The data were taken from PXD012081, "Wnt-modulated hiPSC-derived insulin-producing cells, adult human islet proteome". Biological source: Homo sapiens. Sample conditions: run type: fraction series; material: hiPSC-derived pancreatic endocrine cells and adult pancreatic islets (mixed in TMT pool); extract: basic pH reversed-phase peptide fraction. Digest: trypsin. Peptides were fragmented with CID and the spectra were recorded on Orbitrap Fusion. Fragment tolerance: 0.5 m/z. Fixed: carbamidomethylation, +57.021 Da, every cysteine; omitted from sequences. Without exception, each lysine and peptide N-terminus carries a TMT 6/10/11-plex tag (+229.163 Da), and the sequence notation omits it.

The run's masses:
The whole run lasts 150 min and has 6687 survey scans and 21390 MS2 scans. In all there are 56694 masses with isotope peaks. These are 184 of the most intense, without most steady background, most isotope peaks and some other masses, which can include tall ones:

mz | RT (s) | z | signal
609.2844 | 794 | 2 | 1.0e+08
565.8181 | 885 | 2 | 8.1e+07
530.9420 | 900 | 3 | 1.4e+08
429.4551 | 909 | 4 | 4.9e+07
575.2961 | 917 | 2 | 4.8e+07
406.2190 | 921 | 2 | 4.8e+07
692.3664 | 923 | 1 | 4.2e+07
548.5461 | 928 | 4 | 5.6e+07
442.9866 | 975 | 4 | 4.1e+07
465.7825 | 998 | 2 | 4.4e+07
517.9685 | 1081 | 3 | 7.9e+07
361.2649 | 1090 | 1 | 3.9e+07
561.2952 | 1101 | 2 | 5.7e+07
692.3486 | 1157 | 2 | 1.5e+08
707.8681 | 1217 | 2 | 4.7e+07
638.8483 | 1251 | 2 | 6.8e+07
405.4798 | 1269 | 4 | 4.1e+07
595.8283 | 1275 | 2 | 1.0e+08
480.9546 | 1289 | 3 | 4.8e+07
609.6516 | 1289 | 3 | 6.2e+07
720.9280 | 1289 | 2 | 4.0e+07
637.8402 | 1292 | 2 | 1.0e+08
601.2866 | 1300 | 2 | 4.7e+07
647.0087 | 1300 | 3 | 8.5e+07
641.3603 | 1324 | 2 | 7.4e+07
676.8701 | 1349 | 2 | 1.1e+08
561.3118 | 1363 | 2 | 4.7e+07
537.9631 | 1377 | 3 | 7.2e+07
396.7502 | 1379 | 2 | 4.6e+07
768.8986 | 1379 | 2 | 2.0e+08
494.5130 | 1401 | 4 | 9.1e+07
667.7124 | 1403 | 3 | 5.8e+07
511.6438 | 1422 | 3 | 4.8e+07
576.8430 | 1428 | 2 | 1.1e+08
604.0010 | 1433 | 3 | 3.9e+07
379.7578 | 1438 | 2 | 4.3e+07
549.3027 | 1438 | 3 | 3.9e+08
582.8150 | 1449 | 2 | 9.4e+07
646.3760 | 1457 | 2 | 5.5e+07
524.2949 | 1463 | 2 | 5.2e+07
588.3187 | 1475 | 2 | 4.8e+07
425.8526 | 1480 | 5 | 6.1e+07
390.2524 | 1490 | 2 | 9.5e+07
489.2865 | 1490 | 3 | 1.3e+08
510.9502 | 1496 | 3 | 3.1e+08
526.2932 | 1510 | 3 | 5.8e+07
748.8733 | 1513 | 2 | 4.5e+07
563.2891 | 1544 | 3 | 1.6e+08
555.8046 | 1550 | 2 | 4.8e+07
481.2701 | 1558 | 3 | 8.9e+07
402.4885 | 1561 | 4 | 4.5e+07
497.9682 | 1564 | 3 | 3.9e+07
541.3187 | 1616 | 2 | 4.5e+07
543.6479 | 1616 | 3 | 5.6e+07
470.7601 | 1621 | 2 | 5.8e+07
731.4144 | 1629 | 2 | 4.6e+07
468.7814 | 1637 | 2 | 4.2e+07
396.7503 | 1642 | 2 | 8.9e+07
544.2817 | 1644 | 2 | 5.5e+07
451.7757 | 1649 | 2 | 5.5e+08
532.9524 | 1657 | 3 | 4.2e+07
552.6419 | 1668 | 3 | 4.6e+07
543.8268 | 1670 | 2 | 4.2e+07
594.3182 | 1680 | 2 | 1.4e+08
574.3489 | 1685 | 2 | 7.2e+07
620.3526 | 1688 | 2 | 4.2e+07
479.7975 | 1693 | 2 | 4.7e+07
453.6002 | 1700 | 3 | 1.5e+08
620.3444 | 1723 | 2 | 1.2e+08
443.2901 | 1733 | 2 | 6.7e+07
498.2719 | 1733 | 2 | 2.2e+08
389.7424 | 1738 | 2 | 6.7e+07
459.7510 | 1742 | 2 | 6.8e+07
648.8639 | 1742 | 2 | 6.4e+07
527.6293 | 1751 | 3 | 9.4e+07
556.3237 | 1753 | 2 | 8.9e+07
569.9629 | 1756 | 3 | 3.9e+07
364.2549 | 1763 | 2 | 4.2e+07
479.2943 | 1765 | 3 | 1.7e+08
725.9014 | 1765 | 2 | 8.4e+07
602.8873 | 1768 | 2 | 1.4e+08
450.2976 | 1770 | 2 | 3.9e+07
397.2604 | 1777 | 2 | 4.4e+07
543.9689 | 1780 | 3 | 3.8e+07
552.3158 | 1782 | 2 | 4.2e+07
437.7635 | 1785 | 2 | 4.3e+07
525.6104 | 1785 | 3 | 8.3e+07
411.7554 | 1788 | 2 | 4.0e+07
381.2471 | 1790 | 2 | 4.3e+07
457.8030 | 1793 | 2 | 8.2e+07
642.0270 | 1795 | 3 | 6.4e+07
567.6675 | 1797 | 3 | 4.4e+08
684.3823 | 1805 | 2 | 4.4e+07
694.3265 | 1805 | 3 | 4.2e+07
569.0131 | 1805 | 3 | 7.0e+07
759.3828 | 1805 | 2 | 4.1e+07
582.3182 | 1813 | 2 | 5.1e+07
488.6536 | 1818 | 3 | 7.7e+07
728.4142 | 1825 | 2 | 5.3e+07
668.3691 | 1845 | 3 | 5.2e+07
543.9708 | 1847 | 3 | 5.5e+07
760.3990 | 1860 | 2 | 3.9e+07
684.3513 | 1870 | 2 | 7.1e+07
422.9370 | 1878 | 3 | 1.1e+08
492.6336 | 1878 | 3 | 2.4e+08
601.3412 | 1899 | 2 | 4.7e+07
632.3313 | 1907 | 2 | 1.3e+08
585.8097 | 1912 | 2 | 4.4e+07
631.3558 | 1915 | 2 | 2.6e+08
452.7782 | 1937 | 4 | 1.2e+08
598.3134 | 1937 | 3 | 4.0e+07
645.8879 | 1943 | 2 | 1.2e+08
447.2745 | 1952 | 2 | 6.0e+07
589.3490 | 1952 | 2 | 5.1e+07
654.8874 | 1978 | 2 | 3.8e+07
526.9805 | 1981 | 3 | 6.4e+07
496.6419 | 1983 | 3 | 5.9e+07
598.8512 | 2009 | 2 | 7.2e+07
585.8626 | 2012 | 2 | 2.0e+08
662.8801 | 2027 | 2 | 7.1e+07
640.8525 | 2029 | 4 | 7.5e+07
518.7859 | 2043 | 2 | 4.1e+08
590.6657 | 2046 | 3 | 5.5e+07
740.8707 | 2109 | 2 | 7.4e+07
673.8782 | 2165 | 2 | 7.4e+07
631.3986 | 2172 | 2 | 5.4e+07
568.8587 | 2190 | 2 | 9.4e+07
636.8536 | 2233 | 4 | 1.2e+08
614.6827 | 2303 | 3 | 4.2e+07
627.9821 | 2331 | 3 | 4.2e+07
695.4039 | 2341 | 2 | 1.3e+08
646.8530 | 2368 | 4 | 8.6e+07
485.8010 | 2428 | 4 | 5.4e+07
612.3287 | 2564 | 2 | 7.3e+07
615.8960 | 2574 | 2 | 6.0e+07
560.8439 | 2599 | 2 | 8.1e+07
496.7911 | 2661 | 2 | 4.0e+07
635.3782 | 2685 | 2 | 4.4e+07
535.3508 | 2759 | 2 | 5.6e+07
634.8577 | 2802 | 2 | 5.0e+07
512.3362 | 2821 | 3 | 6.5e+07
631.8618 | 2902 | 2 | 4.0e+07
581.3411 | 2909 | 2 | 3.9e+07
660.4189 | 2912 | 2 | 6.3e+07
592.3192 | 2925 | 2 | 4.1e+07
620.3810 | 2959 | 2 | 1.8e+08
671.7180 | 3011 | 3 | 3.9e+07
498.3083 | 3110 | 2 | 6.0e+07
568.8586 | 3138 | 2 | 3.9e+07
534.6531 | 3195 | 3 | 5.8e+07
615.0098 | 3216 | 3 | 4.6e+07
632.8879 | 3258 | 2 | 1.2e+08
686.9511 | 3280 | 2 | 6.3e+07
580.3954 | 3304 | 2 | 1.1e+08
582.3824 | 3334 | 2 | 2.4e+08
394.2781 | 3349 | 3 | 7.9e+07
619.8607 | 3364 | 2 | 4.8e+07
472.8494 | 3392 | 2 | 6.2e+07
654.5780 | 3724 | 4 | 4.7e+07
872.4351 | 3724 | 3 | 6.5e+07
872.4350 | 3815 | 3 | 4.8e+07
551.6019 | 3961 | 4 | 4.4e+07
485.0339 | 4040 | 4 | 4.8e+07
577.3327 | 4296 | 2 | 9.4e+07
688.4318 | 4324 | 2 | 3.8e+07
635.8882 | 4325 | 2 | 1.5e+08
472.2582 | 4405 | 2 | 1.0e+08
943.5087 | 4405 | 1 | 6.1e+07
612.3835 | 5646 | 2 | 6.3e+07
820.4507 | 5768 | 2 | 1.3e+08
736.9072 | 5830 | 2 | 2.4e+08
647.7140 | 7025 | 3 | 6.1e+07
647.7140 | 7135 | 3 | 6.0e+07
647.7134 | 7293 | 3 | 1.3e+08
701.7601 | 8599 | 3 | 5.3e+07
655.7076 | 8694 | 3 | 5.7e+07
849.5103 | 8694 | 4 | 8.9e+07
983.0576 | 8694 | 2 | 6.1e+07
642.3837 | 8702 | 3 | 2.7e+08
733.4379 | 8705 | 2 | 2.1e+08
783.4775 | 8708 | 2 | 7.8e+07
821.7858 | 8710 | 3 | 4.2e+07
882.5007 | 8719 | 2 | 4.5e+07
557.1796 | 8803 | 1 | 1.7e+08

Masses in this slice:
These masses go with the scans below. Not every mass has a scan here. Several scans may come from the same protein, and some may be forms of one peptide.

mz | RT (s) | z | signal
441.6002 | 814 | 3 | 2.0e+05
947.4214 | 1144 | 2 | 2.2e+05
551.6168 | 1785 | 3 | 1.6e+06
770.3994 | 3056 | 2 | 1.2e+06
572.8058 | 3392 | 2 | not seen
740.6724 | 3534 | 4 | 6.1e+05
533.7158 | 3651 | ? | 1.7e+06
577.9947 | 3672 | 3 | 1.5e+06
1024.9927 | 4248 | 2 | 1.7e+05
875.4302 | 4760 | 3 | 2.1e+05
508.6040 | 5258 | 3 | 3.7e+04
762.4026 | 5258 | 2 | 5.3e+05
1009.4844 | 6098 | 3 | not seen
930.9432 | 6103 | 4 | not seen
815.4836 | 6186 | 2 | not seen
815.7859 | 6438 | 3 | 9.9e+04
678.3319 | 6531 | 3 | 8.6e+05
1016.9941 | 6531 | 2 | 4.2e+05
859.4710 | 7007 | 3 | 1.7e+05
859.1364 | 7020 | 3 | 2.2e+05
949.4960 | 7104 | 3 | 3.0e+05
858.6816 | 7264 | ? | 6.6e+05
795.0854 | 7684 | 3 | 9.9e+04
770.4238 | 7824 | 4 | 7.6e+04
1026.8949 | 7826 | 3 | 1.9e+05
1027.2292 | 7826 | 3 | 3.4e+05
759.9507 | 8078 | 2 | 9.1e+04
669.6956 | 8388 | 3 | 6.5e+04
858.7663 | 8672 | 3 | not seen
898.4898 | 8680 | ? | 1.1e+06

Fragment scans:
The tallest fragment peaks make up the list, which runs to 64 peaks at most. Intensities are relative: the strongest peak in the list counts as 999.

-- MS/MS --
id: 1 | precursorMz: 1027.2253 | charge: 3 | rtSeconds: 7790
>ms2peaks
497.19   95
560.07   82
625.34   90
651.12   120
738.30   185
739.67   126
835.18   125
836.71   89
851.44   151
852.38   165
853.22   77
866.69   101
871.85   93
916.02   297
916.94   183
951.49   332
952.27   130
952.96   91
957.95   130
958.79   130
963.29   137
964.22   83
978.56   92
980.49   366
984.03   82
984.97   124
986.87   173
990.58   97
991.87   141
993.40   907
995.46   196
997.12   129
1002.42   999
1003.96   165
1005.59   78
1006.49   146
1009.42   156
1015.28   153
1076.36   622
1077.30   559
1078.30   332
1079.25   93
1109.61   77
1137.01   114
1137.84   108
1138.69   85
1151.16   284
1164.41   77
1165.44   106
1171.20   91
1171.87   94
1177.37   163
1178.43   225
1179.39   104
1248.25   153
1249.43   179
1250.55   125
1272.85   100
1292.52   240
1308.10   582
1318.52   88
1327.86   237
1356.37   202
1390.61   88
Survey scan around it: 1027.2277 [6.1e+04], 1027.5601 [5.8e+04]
Peaks accounted for:
497.19: y5
738.30: y7
835.18: b5
916.02: b17++
951.49: b18++
957.95: y20++
963.29: b7
964.22: b7 M+1
993.40: b19-NH3++ or b19-H2O++
1002.42: b19++ or b8-H2O
1076.36: y11
1164.41: b10
1171.20: b23++
1177.37: y12
1292.52: y28++
1318.52: b12
1356.37: y29++
Best match: HELLLGAGSGPGAGQQQATPGALLQAGPPR at M+1
Estimated confidence: 75%
Close rivals: another sequence or form (25%)
From: U5 small nuclear ribonucleoprotein 40 kDa protein (SNRNP40, Q96DI7), if the peptide is right

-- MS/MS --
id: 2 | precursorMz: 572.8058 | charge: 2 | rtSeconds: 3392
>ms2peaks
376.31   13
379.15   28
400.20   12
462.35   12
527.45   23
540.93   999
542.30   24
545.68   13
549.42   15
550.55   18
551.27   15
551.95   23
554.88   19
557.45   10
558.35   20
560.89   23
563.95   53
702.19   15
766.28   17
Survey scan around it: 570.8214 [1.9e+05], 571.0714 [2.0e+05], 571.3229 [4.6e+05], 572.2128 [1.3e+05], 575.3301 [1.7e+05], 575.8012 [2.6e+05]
Peaks accounted for:
379.15: y3
563.95: p-H2O++
Best match: LFM[Oxidation]EGFR
Estimated confidence: 60%
Close rivals: another sequence or form (40%)
From: Protein lin-28 homolog B (LIN28B, Q6ZN17), if the peptide is right

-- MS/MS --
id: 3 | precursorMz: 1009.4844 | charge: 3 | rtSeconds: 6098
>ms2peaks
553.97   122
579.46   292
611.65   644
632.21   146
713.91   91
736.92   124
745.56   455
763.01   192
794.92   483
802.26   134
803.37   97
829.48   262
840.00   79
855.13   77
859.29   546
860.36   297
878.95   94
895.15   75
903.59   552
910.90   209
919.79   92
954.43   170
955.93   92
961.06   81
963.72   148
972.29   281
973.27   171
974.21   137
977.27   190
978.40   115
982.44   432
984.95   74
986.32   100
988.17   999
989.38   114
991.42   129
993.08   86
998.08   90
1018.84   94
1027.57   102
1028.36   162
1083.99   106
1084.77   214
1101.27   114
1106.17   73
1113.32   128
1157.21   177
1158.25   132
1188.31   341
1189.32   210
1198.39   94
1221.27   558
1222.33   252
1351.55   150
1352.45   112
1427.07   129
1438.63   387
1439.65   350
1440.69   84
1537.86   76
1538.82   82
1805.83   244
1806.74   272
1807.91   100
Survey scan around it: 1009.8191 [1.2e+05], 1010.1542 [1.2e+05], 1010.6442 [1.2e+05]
Peaks accounted for:
553.97: b7++
611.65: b8++
632.21: y5
745.56: y6 or b11++
794.92: b12++
802.26: y7
855.13: y16++
859.29: y8
860.36: y8 M+1
895.15: y17-NH3++
903.59: y17++
910.90: b14-H2O++
919.79: b14++
954.43: b15-H2O++ or y9-H2O
961.06: y18++
963.72: b15++
972.29: y9
973.27: y9 M+1
977.27: b6
978.40: b6 M+1
1018.84: b16-H2O++
1028.36: b16++
1084.77: b17++ or y20-H2O++
1101.27: y10
1106.17: b7
1113.32: b18++
1188.31: y11
1189.32: y11 M+1
1198.39: b20++
1221.27: b8
1222.33: b8 M+1
1351.55: y12
1352.45: y12 M+1
1427.07: b24++
1438.63: y13
1439.65: y13 M+1
1537.86: y14
1538.82: y14 M+1
1805.83: y17
1806.74: y17 M+1
Best match: VYNM[Oxidation]SHEDPGNVSYSEIGGLSEQIR
Estimated confidence: 99%
From: 26S proteasome regulatory subunit 10B (PSMC6, P62333)

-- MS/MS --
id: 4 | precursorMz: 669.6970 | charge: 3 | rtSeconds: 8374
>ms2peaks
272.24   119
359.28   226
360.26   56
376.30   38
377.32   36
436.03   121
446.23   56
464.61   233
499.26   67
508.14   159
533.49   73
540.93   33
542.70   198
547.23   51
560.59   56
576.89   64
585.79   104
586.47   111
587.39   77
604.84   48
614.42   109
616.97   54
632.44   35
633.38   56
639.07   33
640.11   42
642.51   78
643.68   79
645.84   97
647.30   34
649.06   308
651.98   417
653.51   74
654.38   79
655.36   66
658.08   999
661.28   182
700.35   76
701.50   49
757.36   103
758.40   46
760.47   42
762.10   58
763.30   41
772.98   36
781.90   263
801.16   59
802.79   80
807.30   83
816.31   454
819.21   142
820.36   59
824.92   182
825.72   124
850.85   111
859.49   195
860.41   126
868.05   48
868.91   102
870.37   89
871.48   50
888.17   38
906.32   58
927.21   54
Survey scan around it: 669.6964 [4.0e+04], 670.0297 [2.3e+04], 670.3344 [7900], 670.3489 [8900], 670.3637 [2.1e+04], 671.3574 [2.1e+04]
Peaks accounted for:
272.24: y2
359.28: y3
360.26: y3 M+1
547.23: y5
585.79: b10-H2O++
614.42: b11-H2O++
654.38: y14++
661.28: y6
700.35: b4
757.36: b5
758.40: b5 M+1
781.90: b14++
816.31: y17++
819.21: y8
820.36: y8 M+1
824.92: b15++
859.49: b16-H2O++
868.91: b16++
870.37: b6
871.48: b6 M+1
906.32: y9
Best match: FPILGLGSSSGTNTSSPR
Estimated confidence: 99%
From: AT-rich interactive domain-containing protein 3B (ARID3B, Q8IVW6)

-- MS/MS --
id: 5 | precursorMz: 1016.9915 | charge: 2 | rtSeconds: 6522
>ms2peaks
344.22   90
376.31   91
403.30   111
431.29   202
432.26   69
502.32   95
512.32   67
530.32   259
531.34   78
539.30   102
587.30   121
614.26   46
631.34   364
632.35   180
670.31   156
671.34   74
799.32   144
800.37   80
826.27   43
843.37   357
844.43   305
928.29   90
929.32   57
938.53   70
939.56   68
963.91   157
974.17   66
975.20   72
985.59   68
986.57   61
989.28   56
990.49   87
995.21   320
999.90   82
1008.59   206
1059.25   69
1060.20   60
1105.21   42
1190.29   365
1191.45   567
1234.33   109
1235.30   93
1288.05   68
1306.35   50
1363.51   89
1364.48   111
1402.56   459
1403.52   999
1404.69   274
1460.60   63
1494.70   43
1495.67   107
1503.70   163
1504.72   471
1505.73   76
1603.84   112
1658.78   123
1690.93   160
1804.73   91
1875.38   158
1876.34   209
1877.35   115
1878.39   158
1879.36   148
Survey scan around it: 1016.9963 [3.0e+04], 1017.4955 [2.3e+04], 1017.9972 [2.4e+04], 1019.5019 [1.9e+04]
Peaks accounted for:
344.22: b1
376.31: y1
403.30: a2
431.29: b2
432.26: b2 M+1
502.32: a3
512.32: b3-H2O
530.32: b3 or y6++
539.30: y2
614.26: b4-NH3
631.34: b4
632.35: b4 M+1
670.31: y3
671.34: y3 M+1
799.32: y4
800.37: y4 M+1
826.27: b6-NH3
843.37: b6
928.29: y5
929.32: y5 M+1
1190.29: y7
1363.51: b10
1402.56: y9
1494.70: b11
1503.70: y10
Best match: NSVTPDMMEEMYK
Estimated confidence: 99%
From: Large ribosomal subunit protein uL18 (RPL5, P46777)

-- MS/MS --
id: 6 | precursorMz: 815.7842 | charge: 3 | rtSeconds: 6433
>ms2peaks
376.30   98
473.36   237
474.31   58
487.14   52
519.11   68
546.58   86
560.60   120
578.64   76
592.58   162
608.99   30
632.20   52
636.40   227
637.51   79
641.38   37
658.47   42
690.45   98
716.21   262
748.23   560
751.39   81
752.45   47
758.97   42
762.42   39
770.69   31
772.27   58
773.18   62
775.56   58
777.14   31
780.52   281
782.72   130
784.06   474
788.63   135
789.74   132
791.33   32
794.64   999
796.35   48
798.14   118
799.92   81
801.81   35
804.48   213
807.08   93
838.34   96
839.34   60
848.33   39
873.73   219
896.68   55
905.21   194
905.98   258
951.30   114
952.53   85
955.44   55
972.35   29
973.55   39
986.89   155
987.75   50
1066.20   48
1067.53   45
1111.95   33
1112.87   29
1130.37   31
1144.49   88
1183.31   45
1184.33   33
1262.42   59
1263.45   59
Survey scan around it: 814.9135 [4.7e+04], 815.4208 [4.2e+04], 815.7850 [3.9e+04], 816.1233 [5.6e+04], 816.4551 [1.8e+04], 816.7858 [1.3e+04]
Peaks accounted for:
376.30: y1
473.36: y2
474.31: y2 M+1
592.58: b6++
636.40: y3
637.51: y3 M+1
690.45: b8++
748.23: b9++
751.39: y4
752.45: y4 M+1
762.42: y11++
804.48: b10++
838.34: y5
839.34: y5 M+1
986.89: b13++
Best match: KM[Oxidation]TSNFPVDLSDYPK
Estimated confidence: 99%
From: Apolipoprotein B-100 (APOB, P04114)

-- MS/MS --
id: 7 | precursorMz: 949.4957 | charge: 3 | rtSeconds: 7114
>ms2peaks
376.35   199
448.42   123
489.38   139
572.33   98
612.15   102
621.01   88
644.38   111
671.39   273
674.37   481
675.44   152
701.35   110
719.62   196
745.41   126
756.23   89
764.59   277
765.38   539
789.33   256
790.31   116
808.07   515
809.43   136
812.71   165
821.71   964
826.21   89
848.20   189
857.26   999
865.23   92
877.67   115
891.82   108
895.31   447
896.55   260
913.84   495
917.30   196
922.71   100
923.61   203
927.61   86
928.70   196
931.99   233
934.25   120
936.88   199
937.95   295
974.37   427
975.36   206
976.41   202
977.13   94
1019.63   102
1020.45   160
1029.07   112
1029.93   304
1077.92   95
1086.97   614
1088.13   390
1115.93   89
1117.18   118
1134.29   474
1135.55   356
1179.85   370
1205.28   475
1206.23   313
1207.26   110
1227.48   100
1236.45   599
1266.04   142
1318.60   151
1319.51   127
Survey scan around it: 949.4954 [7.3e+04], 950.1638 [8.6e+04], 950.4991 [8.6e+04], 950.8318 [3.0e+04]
Peaks accounted for:
376.35: y1
448.42: b7++
489.38: y2
572.33: b4
621.01: b10++
671.39: b5
674.37: y4
675.44: y4 M+1
765.38: b12++
789.33: y5
821.71: b13++
857.26: b14++
877.67: y13++
895.31: b7
917.30: y6
936.88: b15++
974.37: y7
975.36: y7 M+1
1020.45: b17-H2O++ or y16++
1029.93: b17++
1077.92: b18-H2O++
1086.97: b18++
1134.29: y8
1179.85: b20++
1205.28: y9
1206.23: y9 M+1
1236.45: b21++
1318.60: y10
1319.51: y10 M+1
Best match: ALSAVHSPTFCQLACGQDGQLK
Estimated confidence: 99%
From: Isoform 2 of Ribonucleoprotein PTB-binding 1 (RAVER1, Q8IY67-2) (or a close relative)

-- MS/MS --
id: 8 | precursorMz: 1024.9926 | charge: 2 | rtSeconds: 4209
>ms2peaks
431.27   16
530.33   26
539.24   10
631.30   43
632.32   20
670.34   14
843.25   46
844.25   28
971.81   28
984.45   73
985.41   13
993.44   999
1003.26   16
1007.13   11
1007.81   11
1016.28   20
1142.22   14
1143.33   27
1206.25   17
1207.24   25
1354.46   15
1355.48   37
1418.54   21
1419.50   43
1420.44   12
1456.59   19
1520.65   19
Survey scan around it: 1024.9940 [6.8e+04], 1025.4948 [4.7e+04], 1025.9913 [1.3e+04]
Against scan 5, this peptide measures about 16.00 Da heavier. Shared peaks include that scan's b4, b6, y2 and y3. Moved by the same mass: scan 5's y9 to 1418.54.
Peaks accounted for:
530.33: b3
539.24: y2
631.30: b4
632.32: b4 M+1
670.34: y3
843.25: b6
844.25: b6 M+1
1418.54: y9
Best match: NSVTPDMM[Oxidation]EEMYK
Estimated confidence: 50%
Close rivals: NSVTPDM[Oxidation]MEEMYK (35%); another sequence or form (15%)
Same sequence; the site is what is uncertain.
From: Large ribosomal subunit protein uL18 (RPL5, P46777)

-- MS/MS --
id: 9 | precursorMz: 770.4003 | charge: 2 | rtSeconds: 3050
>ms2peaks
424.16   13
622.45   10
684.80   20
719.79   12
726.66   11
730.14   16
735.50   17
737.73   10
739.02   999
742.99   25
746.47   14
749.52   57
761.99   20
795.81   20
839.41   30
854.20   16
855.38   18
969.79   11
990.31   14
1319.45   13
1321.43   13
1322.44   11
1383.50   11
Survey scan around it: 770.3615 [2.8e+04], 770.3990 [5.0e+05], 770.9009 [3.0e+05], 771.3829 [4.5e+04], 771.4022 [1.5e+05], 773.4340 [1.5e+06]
Peaks accounted for: -
Best match: GYGFAEYM[Oxidation]K
Estimated confidence: 60%
Close rivals: another sequence or form (40%)
From: Isoform 2 of Ribonucleoprotein PTB-binding 1 (RAVER1, Q8IY67-2) (or a close relative), if the peptide is right

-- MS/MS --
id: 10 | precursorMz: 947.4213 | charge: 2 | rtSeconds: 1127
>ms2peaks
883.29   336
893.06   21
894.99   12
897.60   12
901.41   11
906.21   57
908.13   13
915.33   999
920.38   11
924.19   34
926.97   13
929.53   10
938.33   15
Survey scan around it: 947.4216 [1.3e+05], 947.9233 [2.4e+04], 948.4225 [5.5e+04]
Peaks accounted for: -
Best match: SCQGM[Oxidation]YETM[Oxidation]EQLR
Estimated confidence: 60%
Close rivals: another sequence or form (40%)
From: TBC1 domain family member 10B (TBC1D10B, Q4KMP7), if the peptide is right

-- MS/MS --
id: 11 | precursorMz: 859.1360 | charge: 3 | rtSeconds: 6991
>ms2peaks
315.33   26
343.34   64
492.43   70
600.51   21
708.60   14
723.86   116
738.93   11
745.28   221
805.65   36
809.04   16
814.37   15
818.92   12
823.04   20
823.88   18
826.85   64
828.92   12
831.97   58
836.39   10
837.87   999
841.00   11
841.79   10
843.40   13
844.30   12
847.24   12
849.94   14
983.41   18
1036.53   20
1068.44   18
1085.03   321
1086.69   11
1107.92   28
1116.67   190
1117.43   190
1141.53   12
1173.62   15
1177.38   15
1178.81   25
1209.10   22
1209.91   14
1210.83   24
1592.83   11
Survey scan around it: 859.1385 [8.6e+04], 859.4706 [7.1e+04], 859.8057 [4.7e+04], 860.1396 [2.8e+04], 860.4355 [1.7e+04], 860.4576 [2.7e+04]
Peaks accounted for:
315.33: a1
343.34: b1
492.43: y4++
600.51: y6++
745.28: y15+++
1116.67: y15++
1592.83: b12
Best match: IPPSEM[Oxidation]FLSETDKYSK
Estimated confidence: 90%
From: Cysteine--tRNA ligase, cytoplasmic (CARS1, P49589)

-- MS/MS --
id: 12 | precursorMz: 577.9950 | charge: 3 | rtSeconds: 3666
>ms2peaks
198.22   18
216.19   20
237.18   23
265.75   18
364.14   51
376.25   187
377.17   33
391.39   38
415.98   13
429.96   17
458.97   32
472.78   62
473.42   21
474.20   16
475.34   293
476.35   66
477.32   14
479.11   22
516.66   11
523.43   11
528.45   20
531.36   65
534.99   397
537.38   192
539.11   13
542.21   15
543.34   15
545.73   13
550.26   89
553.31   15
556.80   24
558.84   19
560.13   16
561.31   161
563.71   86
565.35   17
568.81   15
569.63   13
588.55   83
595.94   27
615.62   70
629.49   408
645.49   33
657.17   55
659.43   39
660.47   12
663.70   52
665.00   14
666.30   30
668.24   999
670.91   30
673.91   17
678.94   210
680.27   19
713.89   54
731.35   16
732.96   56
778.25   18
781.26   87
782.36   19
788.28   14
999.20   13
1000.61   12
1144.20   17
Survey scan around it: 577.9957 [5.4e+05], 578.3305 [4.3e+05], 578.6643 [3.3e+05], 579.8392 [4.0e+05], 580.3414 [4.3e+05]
Peaks accounted for:
376.25: y1
377.17: y1 M+1
391.39: b5++
472.78: b6++
475.34: y2
528.45: b7-H2O++
537.38: b7++
563.71: b8-H2O++
588.55: y3
629.49: b9++
659.43: y4
660.47: y4 M+1
666.30: b4
678.94: b10++
781.26: b5
782.36: b5 M+1
Best match: HGEIDYEAIVK
Estimated confidence: 99%
From: 26S proteasome regulatory subunit 10B (PSMC6, P62333)

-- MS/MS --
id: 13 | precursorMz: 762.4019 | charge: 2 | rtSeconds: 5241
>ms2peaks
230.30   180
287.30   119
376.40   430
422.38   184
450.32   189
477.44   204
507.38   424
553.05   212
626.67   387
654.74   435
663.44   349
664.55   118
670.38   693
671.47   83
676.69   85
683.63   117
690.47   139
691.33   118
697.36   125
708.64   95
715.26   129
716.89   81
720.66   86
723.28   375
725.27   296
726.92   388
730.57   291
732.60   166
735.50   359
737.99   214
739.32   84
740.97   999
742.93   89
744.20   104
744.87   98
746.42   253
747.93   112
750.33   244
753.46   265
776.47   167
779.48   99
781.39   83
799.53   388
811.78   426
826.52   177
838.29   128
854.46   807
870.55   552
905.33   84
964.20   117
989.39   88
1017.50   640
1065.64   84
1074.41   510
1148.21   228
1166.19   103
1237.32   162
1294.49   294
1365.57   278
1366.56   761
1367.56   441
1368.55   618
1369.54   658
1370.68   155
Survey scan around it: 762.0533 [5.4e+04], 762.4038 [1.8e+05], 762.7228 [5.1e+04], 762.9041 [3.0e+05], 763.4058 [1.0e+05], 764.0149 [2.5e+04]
Peaks accounted for:
287.30: b1
376.40: y1
422.38: a2
450.32: b2
507.38: y2 or b3
670.38: y3
671.47: y3 M+1
725.27: b5
753.46: p-H2O++
781.39: y4-H2O
799.53: y4
854.46: b6
870.55: y5
1017.50: y6 or b7
1074.41: y7
Best match: GYGFAEYMK
Estimated confidence: 99%
From: Isoform 2 of Ribonucleoprotein PTB-binding 1 (RAVER1, Q8IY67-2) (or a close relative)

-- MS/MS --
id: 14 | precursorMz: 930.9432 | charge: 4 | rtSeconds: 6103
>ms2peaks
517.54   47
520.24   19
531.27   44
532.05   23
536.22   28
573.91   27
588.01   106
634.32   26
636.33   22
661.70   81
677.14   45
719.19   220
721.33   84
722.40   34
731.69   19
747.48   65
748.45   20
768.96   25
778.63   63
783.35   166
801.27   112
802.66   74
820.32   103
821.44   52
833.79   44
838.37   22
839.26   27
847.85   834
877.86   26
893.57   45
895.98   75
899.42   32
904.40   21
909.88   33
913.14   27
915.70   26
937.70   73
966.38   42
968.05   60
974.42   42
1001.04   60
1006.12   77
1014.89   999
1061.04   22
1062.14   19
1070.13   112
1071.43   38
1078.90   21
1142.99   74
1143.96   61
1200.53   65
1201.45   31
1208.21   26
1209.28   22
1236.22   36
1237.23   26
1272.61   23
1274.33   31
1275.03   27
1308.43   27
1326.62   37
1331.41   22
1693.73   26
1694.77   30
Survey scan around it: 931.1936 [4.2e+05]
Peaks accounted for:
520.24: y3
531.27: b6++
588.01: b7++
634.32: y4
636.33: a3
661.70: b8++
719.19: b9++
721.33: y5
722.40: y5 M+1
801.27: b4
820.32: y6
821.44: y6 M+1
847.85: b12++
895.98: b13++
1014.89: y17++
1070.13: y18-H2O++
1078.90: y18++
1142.99: y20++
1200.53: y21++
1693.73: b12
1694.77: b12 M+1
Best match: CCNHPYLFDGAEPGPPYTTDEHIVSNSGK
Estimated confidence: 99%
From: SWI/SNF-related matrix-associated actin-dependent regulator of chromatin subfamily A member 1 (SMARCA1, P28370)

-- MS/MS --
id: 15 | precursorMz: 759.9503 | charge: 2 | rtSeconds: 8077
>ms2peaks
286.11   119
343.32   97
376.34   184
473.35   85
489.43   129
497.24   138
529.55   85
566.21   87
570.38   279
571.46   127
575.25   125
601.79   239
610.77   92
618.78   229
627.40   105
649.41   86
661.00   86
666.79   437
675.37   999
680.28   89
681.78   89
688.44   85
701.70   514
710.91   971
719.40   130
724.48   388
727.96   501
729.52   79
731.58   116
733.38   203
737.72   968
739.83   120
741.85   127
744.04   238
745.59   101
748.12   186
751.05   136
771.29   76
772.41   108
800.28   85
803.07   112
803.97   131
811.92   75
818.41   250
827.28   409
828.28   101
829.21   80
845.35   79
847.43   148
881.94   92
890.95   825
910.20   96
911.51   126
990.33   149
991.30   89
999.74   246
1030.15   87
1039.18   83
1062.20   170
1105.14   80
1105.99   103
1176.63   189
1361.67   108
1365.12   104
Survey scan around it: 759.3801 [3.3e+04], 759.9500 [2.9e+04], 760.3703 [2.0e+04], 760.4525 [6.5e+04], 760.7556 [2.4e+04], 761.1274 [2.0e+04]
Peaks accounted for:
343.32: b1
376.34: y1
489.43: y2
529.55: b2
701.70: b4
719.40: y4
751.05: p-H2O++
800.28: b5
818.41: y5
1176.63: y8
Best match: LWGDVTEIK
Estimated confidence: 90%
From: SH3 and multiple ankyrin repeat domains protein 2 (SHANK2, Q9UPX8)

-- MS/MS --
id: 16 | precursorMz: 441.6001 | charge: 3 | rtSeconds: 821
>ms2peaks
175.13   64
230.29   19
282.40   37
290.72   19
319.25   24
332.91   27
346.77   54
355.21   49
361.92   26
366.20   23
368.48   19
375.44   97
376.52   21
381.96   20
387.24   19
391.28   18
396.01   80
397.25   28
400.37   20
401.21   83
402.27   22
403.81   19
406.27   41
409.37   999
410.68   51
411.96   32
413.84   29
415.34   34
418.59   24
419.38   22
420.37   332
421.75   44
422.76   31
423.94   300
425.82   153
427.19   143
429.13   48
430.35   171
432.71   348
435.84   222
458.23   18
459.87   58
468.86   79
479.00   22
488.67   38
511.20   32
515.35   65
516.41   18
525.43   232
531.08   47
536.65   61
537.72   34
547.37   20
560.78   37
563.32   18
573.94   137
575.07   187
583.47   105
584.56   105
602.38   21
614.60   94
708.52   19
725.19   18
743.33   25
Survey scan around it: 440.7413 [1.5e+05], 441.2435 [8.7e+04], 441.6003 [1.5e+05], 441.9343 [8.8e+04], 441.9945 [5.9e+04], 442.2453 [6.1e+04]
Peaks accounted for:
175.13: y1
415.34: a2
435.84: p-H2O+++
468.86: b7++
515.35: y5
516.41: y5 M+1
525.43: b8++
575.07: b9++
614.60: y6
743.33: y7
Best match: GRHEVGALVR
Estimated confidence: 99%
From: U3 small nucleolar ribonucleoprotein protein IMP4 (IMP4, Q96G21)

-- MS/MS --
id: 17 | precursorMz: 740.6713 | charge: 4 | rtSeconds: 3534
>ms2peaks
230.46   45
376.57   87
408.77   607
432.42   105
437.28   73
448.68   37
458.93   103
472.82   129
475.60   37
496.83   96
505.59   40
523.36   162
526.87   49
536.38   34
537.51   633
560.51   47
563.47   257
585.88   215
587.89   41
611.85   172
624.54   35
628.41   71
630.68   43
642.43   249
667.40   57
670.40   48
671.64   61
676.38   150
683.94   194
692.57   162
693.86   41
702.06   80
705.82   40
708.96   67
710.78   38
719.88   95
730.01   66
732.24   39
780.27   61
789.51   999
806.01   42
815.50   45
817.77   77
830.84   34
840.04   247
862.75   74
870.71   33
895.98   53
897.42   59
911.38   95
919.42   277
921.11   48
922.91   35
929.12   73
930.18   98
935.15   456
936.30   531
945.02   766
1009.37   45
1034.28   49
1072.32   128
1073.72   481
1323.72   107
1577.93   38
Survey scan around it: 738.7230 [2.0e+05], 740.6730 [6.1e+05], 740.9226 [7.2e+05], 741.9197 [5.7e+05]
Peaks accounted for:
376.57: y1
408.77: b3++
611.85: y6++
692.57: b9++
815.50: b3
862.75: y3
895.98: y11++
911.38: b13-H2O++
945.02: y12++
1009.37: y13++
Best match: KIDGAEPLTPEETEEKEK
Estimated confidence: 99%
From: SWI/SNF-related matrix-associated actin-dependent regulator of chromatin subfamily A member 1 (SMARCA1, P28370)

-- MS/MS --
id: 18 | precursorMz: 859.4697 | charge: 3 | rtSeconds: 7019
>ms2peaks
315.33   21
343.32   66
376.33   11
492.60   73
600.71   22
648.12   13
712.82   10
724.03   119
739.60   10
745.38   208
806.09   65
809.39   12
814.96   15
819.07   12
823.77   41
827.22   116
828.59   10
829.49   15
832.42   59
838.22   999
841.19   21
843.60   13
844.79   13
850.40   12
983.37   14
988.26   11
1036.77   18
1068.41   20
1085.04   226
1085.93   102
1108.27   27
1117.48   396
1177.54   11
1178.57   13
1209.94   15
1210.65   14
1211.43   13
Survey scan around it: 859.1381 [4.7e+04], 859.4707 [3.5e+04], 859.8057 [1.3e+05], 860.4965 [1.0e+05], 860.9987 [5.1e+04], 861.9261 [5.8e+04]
Peaks accounted for:
315.33: a1
343.32: b1
492.60: y4++
600.71: y6++
745.38: y15+++
838.22: y10++
1068.41: y14++
1108.27: y15-H2O++
1117.48: y15++
Best match: IPPSEM[Oxidation]FLSETDKYSK at M+1
Estimated confidence: 50%
Close rivals: IPP[Oxidation]SEMFLSETDKYSK at M+1 (5%); another sequence or form (45%)
Same sequence; the site is what is uncertain.
From: Cysteine--tRNA ligase, cytoplasmic (CARS1, P49589), if the peptide is right

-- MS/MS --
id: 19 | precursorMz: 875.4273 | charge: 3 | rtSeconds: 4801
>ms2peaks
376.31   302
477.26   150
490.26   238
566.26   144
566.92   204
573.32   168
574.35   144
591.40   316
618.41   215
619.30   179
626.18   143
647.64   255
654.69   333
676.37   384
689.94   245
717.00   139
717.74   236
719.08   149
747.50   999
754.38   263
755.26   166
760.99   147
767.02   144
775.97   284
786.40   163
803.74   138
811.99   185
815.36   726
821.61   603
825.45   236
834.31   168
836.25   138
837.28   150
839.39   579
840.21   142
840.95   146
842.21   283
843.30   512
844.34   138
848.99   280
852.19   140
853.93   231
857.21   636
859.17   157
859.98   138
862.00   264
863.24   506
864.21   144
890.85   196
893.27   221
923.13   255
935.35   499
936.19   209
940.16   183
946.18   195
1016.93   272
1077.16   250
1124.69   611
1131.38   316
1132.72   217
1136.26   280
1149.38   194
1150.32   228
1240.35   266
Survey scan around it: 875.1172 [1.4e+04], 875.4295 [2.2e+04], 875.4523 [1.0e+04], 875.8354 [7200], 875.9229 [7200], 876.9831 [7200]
Peaks accounted for:
376.31: y1
477.26: y2
573.32: y3-H2O
591.40: y3
754.38: y4
755.26: y4 M+1
825.45: y5
834.31: b5
935.35: b14++
1016.93: b15++
1124.69: b17++
1240.35: b8
Best match: TQFNNNEYSQDLDAYNTK at M+1
Estimated confidence: 70%
Close rivals: another sequence or form (30%)
From: Apolipoprotein B-100 (APOB, P04114), if the peptide is right

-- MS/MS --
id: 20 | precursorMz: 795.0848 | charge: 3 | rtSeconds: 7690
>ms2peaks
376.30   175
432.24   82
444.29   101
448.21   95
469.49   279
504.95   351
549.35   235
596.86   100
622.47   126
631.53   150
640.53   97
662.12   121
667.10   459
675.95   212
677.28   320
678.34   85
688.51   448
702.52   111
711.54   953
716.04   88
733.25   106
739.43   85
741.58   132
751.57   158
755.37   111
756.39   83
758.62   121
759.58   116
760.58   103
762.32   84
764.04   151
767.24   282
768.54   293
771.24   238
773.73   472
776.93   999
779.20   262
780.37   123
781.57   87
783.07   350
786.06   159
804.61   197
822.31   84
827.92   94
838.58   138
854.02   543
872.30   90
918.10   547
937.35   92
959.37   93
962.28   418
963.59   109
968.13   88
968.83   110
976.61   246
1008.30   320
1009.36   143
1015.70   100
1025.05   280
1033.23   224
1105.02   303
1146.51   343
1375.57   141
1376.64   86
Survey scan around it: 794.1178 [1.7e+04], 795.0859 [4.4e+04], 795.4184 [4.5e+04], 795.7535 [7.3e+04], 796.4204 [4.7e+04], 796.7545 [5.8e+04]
Peaks accounted for:
376.30: b5++
448.21: y3
469.49: b7++
504.95: b8++
549.35: y4 or b3-H2O
640.53: b11++
675.95: b12++
677.28: y5
678.34: y5 M+1
688.51: y12++
711.54: b13++
733.25: b5-H2O
804.61: b14++
822.31: b6
854.02: b15++
918.10: b16++
937.35: b7
962.28: y7
968.83: b17++
1008.30: b8
1009.36: b8 M+1
1025.05: b18++ or y19-H2O++
1033.23: y8
1105.02: b19++
1375.57: y12
1376.64: y12 M+1
Best match: SHLLAADAPSSAAWVQTLCR
Estimated confidence: 99%
From: Docking protein 1 (DOK1, Q99704)

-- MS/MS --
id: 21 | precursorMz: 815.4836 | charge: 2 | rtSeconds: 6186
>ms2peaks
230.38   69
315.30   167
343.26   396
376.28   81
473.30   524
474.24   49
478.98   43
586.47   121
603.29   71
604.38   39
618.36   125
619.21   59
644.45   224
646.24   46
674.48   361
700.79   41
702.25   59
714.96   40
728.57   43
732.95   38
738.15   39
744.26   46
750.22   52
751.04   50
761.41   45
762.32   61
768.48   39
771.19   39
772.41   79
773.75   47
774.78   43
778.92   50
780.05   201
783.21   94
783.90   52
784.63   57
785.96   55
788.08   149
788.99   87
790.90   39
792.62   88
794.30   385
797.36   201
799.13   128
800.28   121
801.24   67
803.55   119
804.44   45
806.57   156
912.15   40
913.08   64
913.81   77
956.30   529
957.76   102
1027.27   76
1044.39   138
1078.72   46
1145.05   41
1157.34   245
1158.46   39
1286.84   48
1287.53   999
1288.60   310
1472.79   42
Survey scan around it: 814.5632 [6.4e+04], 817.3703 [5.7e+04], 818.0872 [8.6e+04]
Peaks accounted for:
315.30: a1
343.26: b1
376.28: y1
473.30: y2
474.24: y2 M+1
478.98: y7++
586.47: y3
603.29: b3
644.45: y10++
674.48: b4
772.41: y5
806.57: p-H2O++
956.30: y7
1044.39: b8
1157.34: b9
1158.46: b9 M+1
1287.53: y10
1288.60: y10 M+1
Best match: IPYAPSGEIPK
Estimated confidence: 99%
From: UDP-glucose 6-dehydrogenase (UGDH, O60701)

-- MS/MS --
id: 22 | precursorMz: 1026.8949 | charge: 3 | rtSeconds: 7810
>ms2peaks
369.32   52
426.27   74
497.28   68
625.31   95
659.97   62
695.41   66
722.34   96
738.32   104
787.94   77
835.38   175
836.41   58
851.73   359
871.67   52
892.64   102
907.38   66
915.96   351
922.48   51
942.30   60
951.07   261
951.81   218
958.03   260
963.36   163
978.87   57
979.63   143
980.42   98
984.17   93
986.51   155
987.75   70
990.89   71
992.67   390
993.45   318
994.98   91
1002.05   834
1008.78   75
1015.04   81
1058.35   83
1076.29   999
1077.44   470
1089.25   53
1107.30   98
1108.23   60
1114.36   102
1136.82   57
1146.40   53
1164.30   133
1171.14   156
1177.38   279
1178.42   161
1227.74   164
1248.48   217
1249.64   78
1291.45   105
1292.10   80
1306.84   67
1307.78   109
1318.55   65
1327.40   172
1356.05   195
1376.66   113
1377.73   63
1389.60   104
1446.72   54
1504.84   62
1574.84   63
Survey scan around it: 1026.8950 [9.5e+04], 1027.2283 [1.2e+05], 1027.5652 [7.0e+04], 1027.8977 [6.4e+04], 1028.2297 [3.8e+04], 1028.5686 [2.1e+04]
Peaks accounted for:
497.28: y5
625.31: y6
659.97: b12++
695.41: b13++
722.34: b4
738.32: y7
787.94: b15++
835.38: b5
836.41: b5 M+1
851.73: b16++
915.96: b17++
922.48: y9
942.30: b18-H2O++
951.81: b18++
958.03: y20++
963.36: b7
986.51: y21++
1002.05: b19++
1058.35: y23++ or y11-H2O
1076.29: y11
1077.44: y11 M+1
1107.30: b9
1108.23: b9 M+1
1114.36: b22++
1146.40: b10-H2O
1164.30: b10
1171.14: b23++
1177.38: y12
1178.42: y12 M+1
1227.74: b24++
1248.48: y13
1249.64: y13 M+1
1291.45: b25++
1318.55: b12
1327.40: b26++
1356.05: b27++
1376.66: y14
1377.73: y14 M+1
1389.60: b13
1446.72: b14
1504.84: y15
1574.84: b15
Best match: HELLLGAGSGPGAGQQQATPGALLQAGPPR
Estimated confidence: 99%
From: U5 small nuclear ribonucleoprotein 40 kDa protein (SNRNP40, Q96DI7)

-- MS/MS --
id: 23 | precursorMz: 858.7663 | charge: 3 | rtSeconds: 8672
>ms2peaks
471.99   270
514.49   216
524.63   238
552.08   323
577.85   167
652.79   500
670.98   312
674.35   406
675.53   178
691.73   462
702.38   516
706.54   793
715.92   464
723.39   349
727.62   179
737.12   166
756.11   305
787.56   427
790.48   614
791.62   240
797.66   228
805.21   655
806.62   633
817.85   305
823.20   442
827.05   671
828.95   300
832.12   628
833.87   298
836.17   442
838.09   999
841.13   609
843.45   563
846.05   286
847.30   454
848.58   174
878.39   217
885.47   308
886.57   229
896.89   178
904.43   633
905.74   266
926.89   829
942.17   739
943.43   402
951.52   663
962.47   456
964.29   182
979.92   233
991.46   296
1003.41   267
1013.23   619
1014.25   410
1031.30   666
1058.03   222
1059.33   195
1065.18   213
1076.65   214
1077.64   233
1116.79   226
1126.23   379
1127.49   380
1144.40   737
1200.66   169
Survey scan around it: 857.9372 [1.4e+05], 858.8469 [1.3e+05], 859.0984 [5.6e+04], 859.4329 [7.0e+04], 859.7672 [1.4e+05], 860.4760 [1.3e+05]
Peaks accounted for:
674.35: y5
675.53: y5 M+1
737.12: y12++
787.56: y13++
790.48: b6
791.62: b6 M+1
805.21: y6
836.17: y14++
847.30: b7
885.47: b16++
904.43: b8
942.17: y7 or y17++
1013.23: y8
1014.25: y8 M+1
1031.30: b18++
1116.79: y21++
1126.23: y9
1144.40: b20++
1200.66: b21++
Best match: IGAGYVGGPTCSVIAHMCPEIR
Estimated confidence: 99%
From: UDP-glucose 6-dehydrogenase (UGDH, O60701)

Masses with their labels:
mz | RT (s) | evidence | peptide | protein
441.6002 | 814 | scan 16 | GRHEVGALVR | IMP4
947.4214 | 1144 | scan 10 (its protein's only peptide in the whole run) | SCQGM[Oxidation]YETM[Oxidation]EQLR (uncertain) | TBC1D10B, if the peptide is right (rests on one peptide)
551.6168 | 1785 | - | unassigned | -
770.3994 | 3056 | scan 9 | GYGFAEYM[Oxidation]K (uncertain) | RAVER1 (or a close relative), if the peptide is right
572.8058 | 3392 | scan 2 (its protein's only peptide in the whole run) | LFM[Oxidation]EGFR (uncertain) | LIN28B, if the peptide is right (rests on one peptide)
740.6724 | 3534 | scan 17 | KIDGAEPLTPEETEEKEK | SMARCA1
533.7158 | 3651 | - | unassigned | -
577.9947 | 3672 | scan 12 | HGEIDYEAIVK | PSMC6
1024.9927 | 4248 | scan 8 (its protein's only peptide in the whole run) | NSVTPDMM[Oxidation]EEMYK (site uncertain) | RPL5 (rests on one peptide)
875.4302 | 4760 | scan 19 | TQFNNNEYSQDLDAYNTK at M+1 (uncertain) | APOB, if the peptide is right
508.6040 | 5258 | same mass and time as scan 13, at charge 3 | GYGFAEYMK | RAVER1 (or a close relative)
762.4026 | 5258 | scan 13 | GYGFAEYMK | RAVER1 (or a close relative)
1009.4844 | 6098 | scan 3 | VYNM[Oxidation]SHEDPGNVSYSEIGGLSEQIR | PSMC6
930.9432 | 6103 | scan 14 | CCNHPYLFDGAEPGPPYTTDEHIVSNSGK | SMARCA1
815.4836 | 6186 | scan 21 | IPYAPSGEIPK | UGDH
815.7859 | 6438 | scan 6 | KM[Oxidation]TSNFPVDLSDYPK | APOB
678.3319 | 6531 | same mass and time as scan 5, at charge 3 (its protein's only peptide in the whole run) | NSVTPDMMEEMYK | RPL5 (rests on one peptide)
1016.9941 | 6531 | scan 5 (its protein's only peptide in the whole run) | NSVTPDMMEEMYK | RPL5 (rests on one peptide)
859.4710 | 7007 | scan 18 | IPPSEM[Oxidation]FLSETDKYSK at M+1 (only a guess) | CARS1, if the peptide is right
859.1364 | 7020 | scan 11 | IPPSEM[Oxidation]FLSETDKYSK | CARS1
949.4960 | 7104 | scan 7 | ALSAVHSPTFCQLACGQDGQLK | RAVER1 (or a close relative)
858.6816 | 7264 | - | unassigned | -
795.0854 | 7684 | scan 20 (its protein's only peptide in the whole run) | SHLLAADAPSSAAWVQTLCR | DOK1 (rests on one peptide)
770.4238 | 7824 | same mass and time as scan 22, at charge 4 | HELLLGAGSGPGAGQQQATPGALLQAGPPR | SNRNP40
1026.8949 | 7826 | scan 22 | HELLLGAGSGPGAGQQQATPGALLQAGPPR | SNRNP40
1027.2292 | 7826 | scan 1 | HELLLGAGSGPGAGQQQATPGALLQAGPPR at M+1 (uncertain) | SNRNP40, if the peptide is right
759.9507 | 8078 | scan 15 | LWGDVTEIK | SHANK2
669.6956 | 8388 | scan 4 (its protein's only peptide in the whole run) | FPILGLGSSSGTNTSSPR | ARID3B (rests on one peptide)
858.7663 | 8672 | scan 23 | IGAGYVGGPTCSVIAHMCPEIR | UGDH
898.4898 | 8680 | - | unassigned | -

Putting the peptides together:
- Scans 3 and 12: 2 peptides of 26S proteasome regulatory subunit 10B (PSMC6, P62333). These scans cover residues 119-143 and 323-333 of its 389 residues.
- Scans 7 and 13: 2 peptides of Isoform 2 of Ribonucleoprotein PTB-binding 1 (RAVER1, Q8IY67-2). These scans cover residues 174-182 and 241-262 of its 739 residues. Each could also come from a close relative. Scan 9 may belong here too.
- Scans 14 and 17: 2 peptides of SWI/SNF-related matrix-associated actin-dependent regulator of chromatin subfamily A member 1 (SMARCA1, P28370). These scans cover residues 459-487 and 822-839 of its 1042 residues.
- Scans 21 and 23: 2 peptides of UDP-glucose 6-dehydrogenase (UGDH, O60701). These scans cover residues 10-31 and 471-481 of its 494 residues.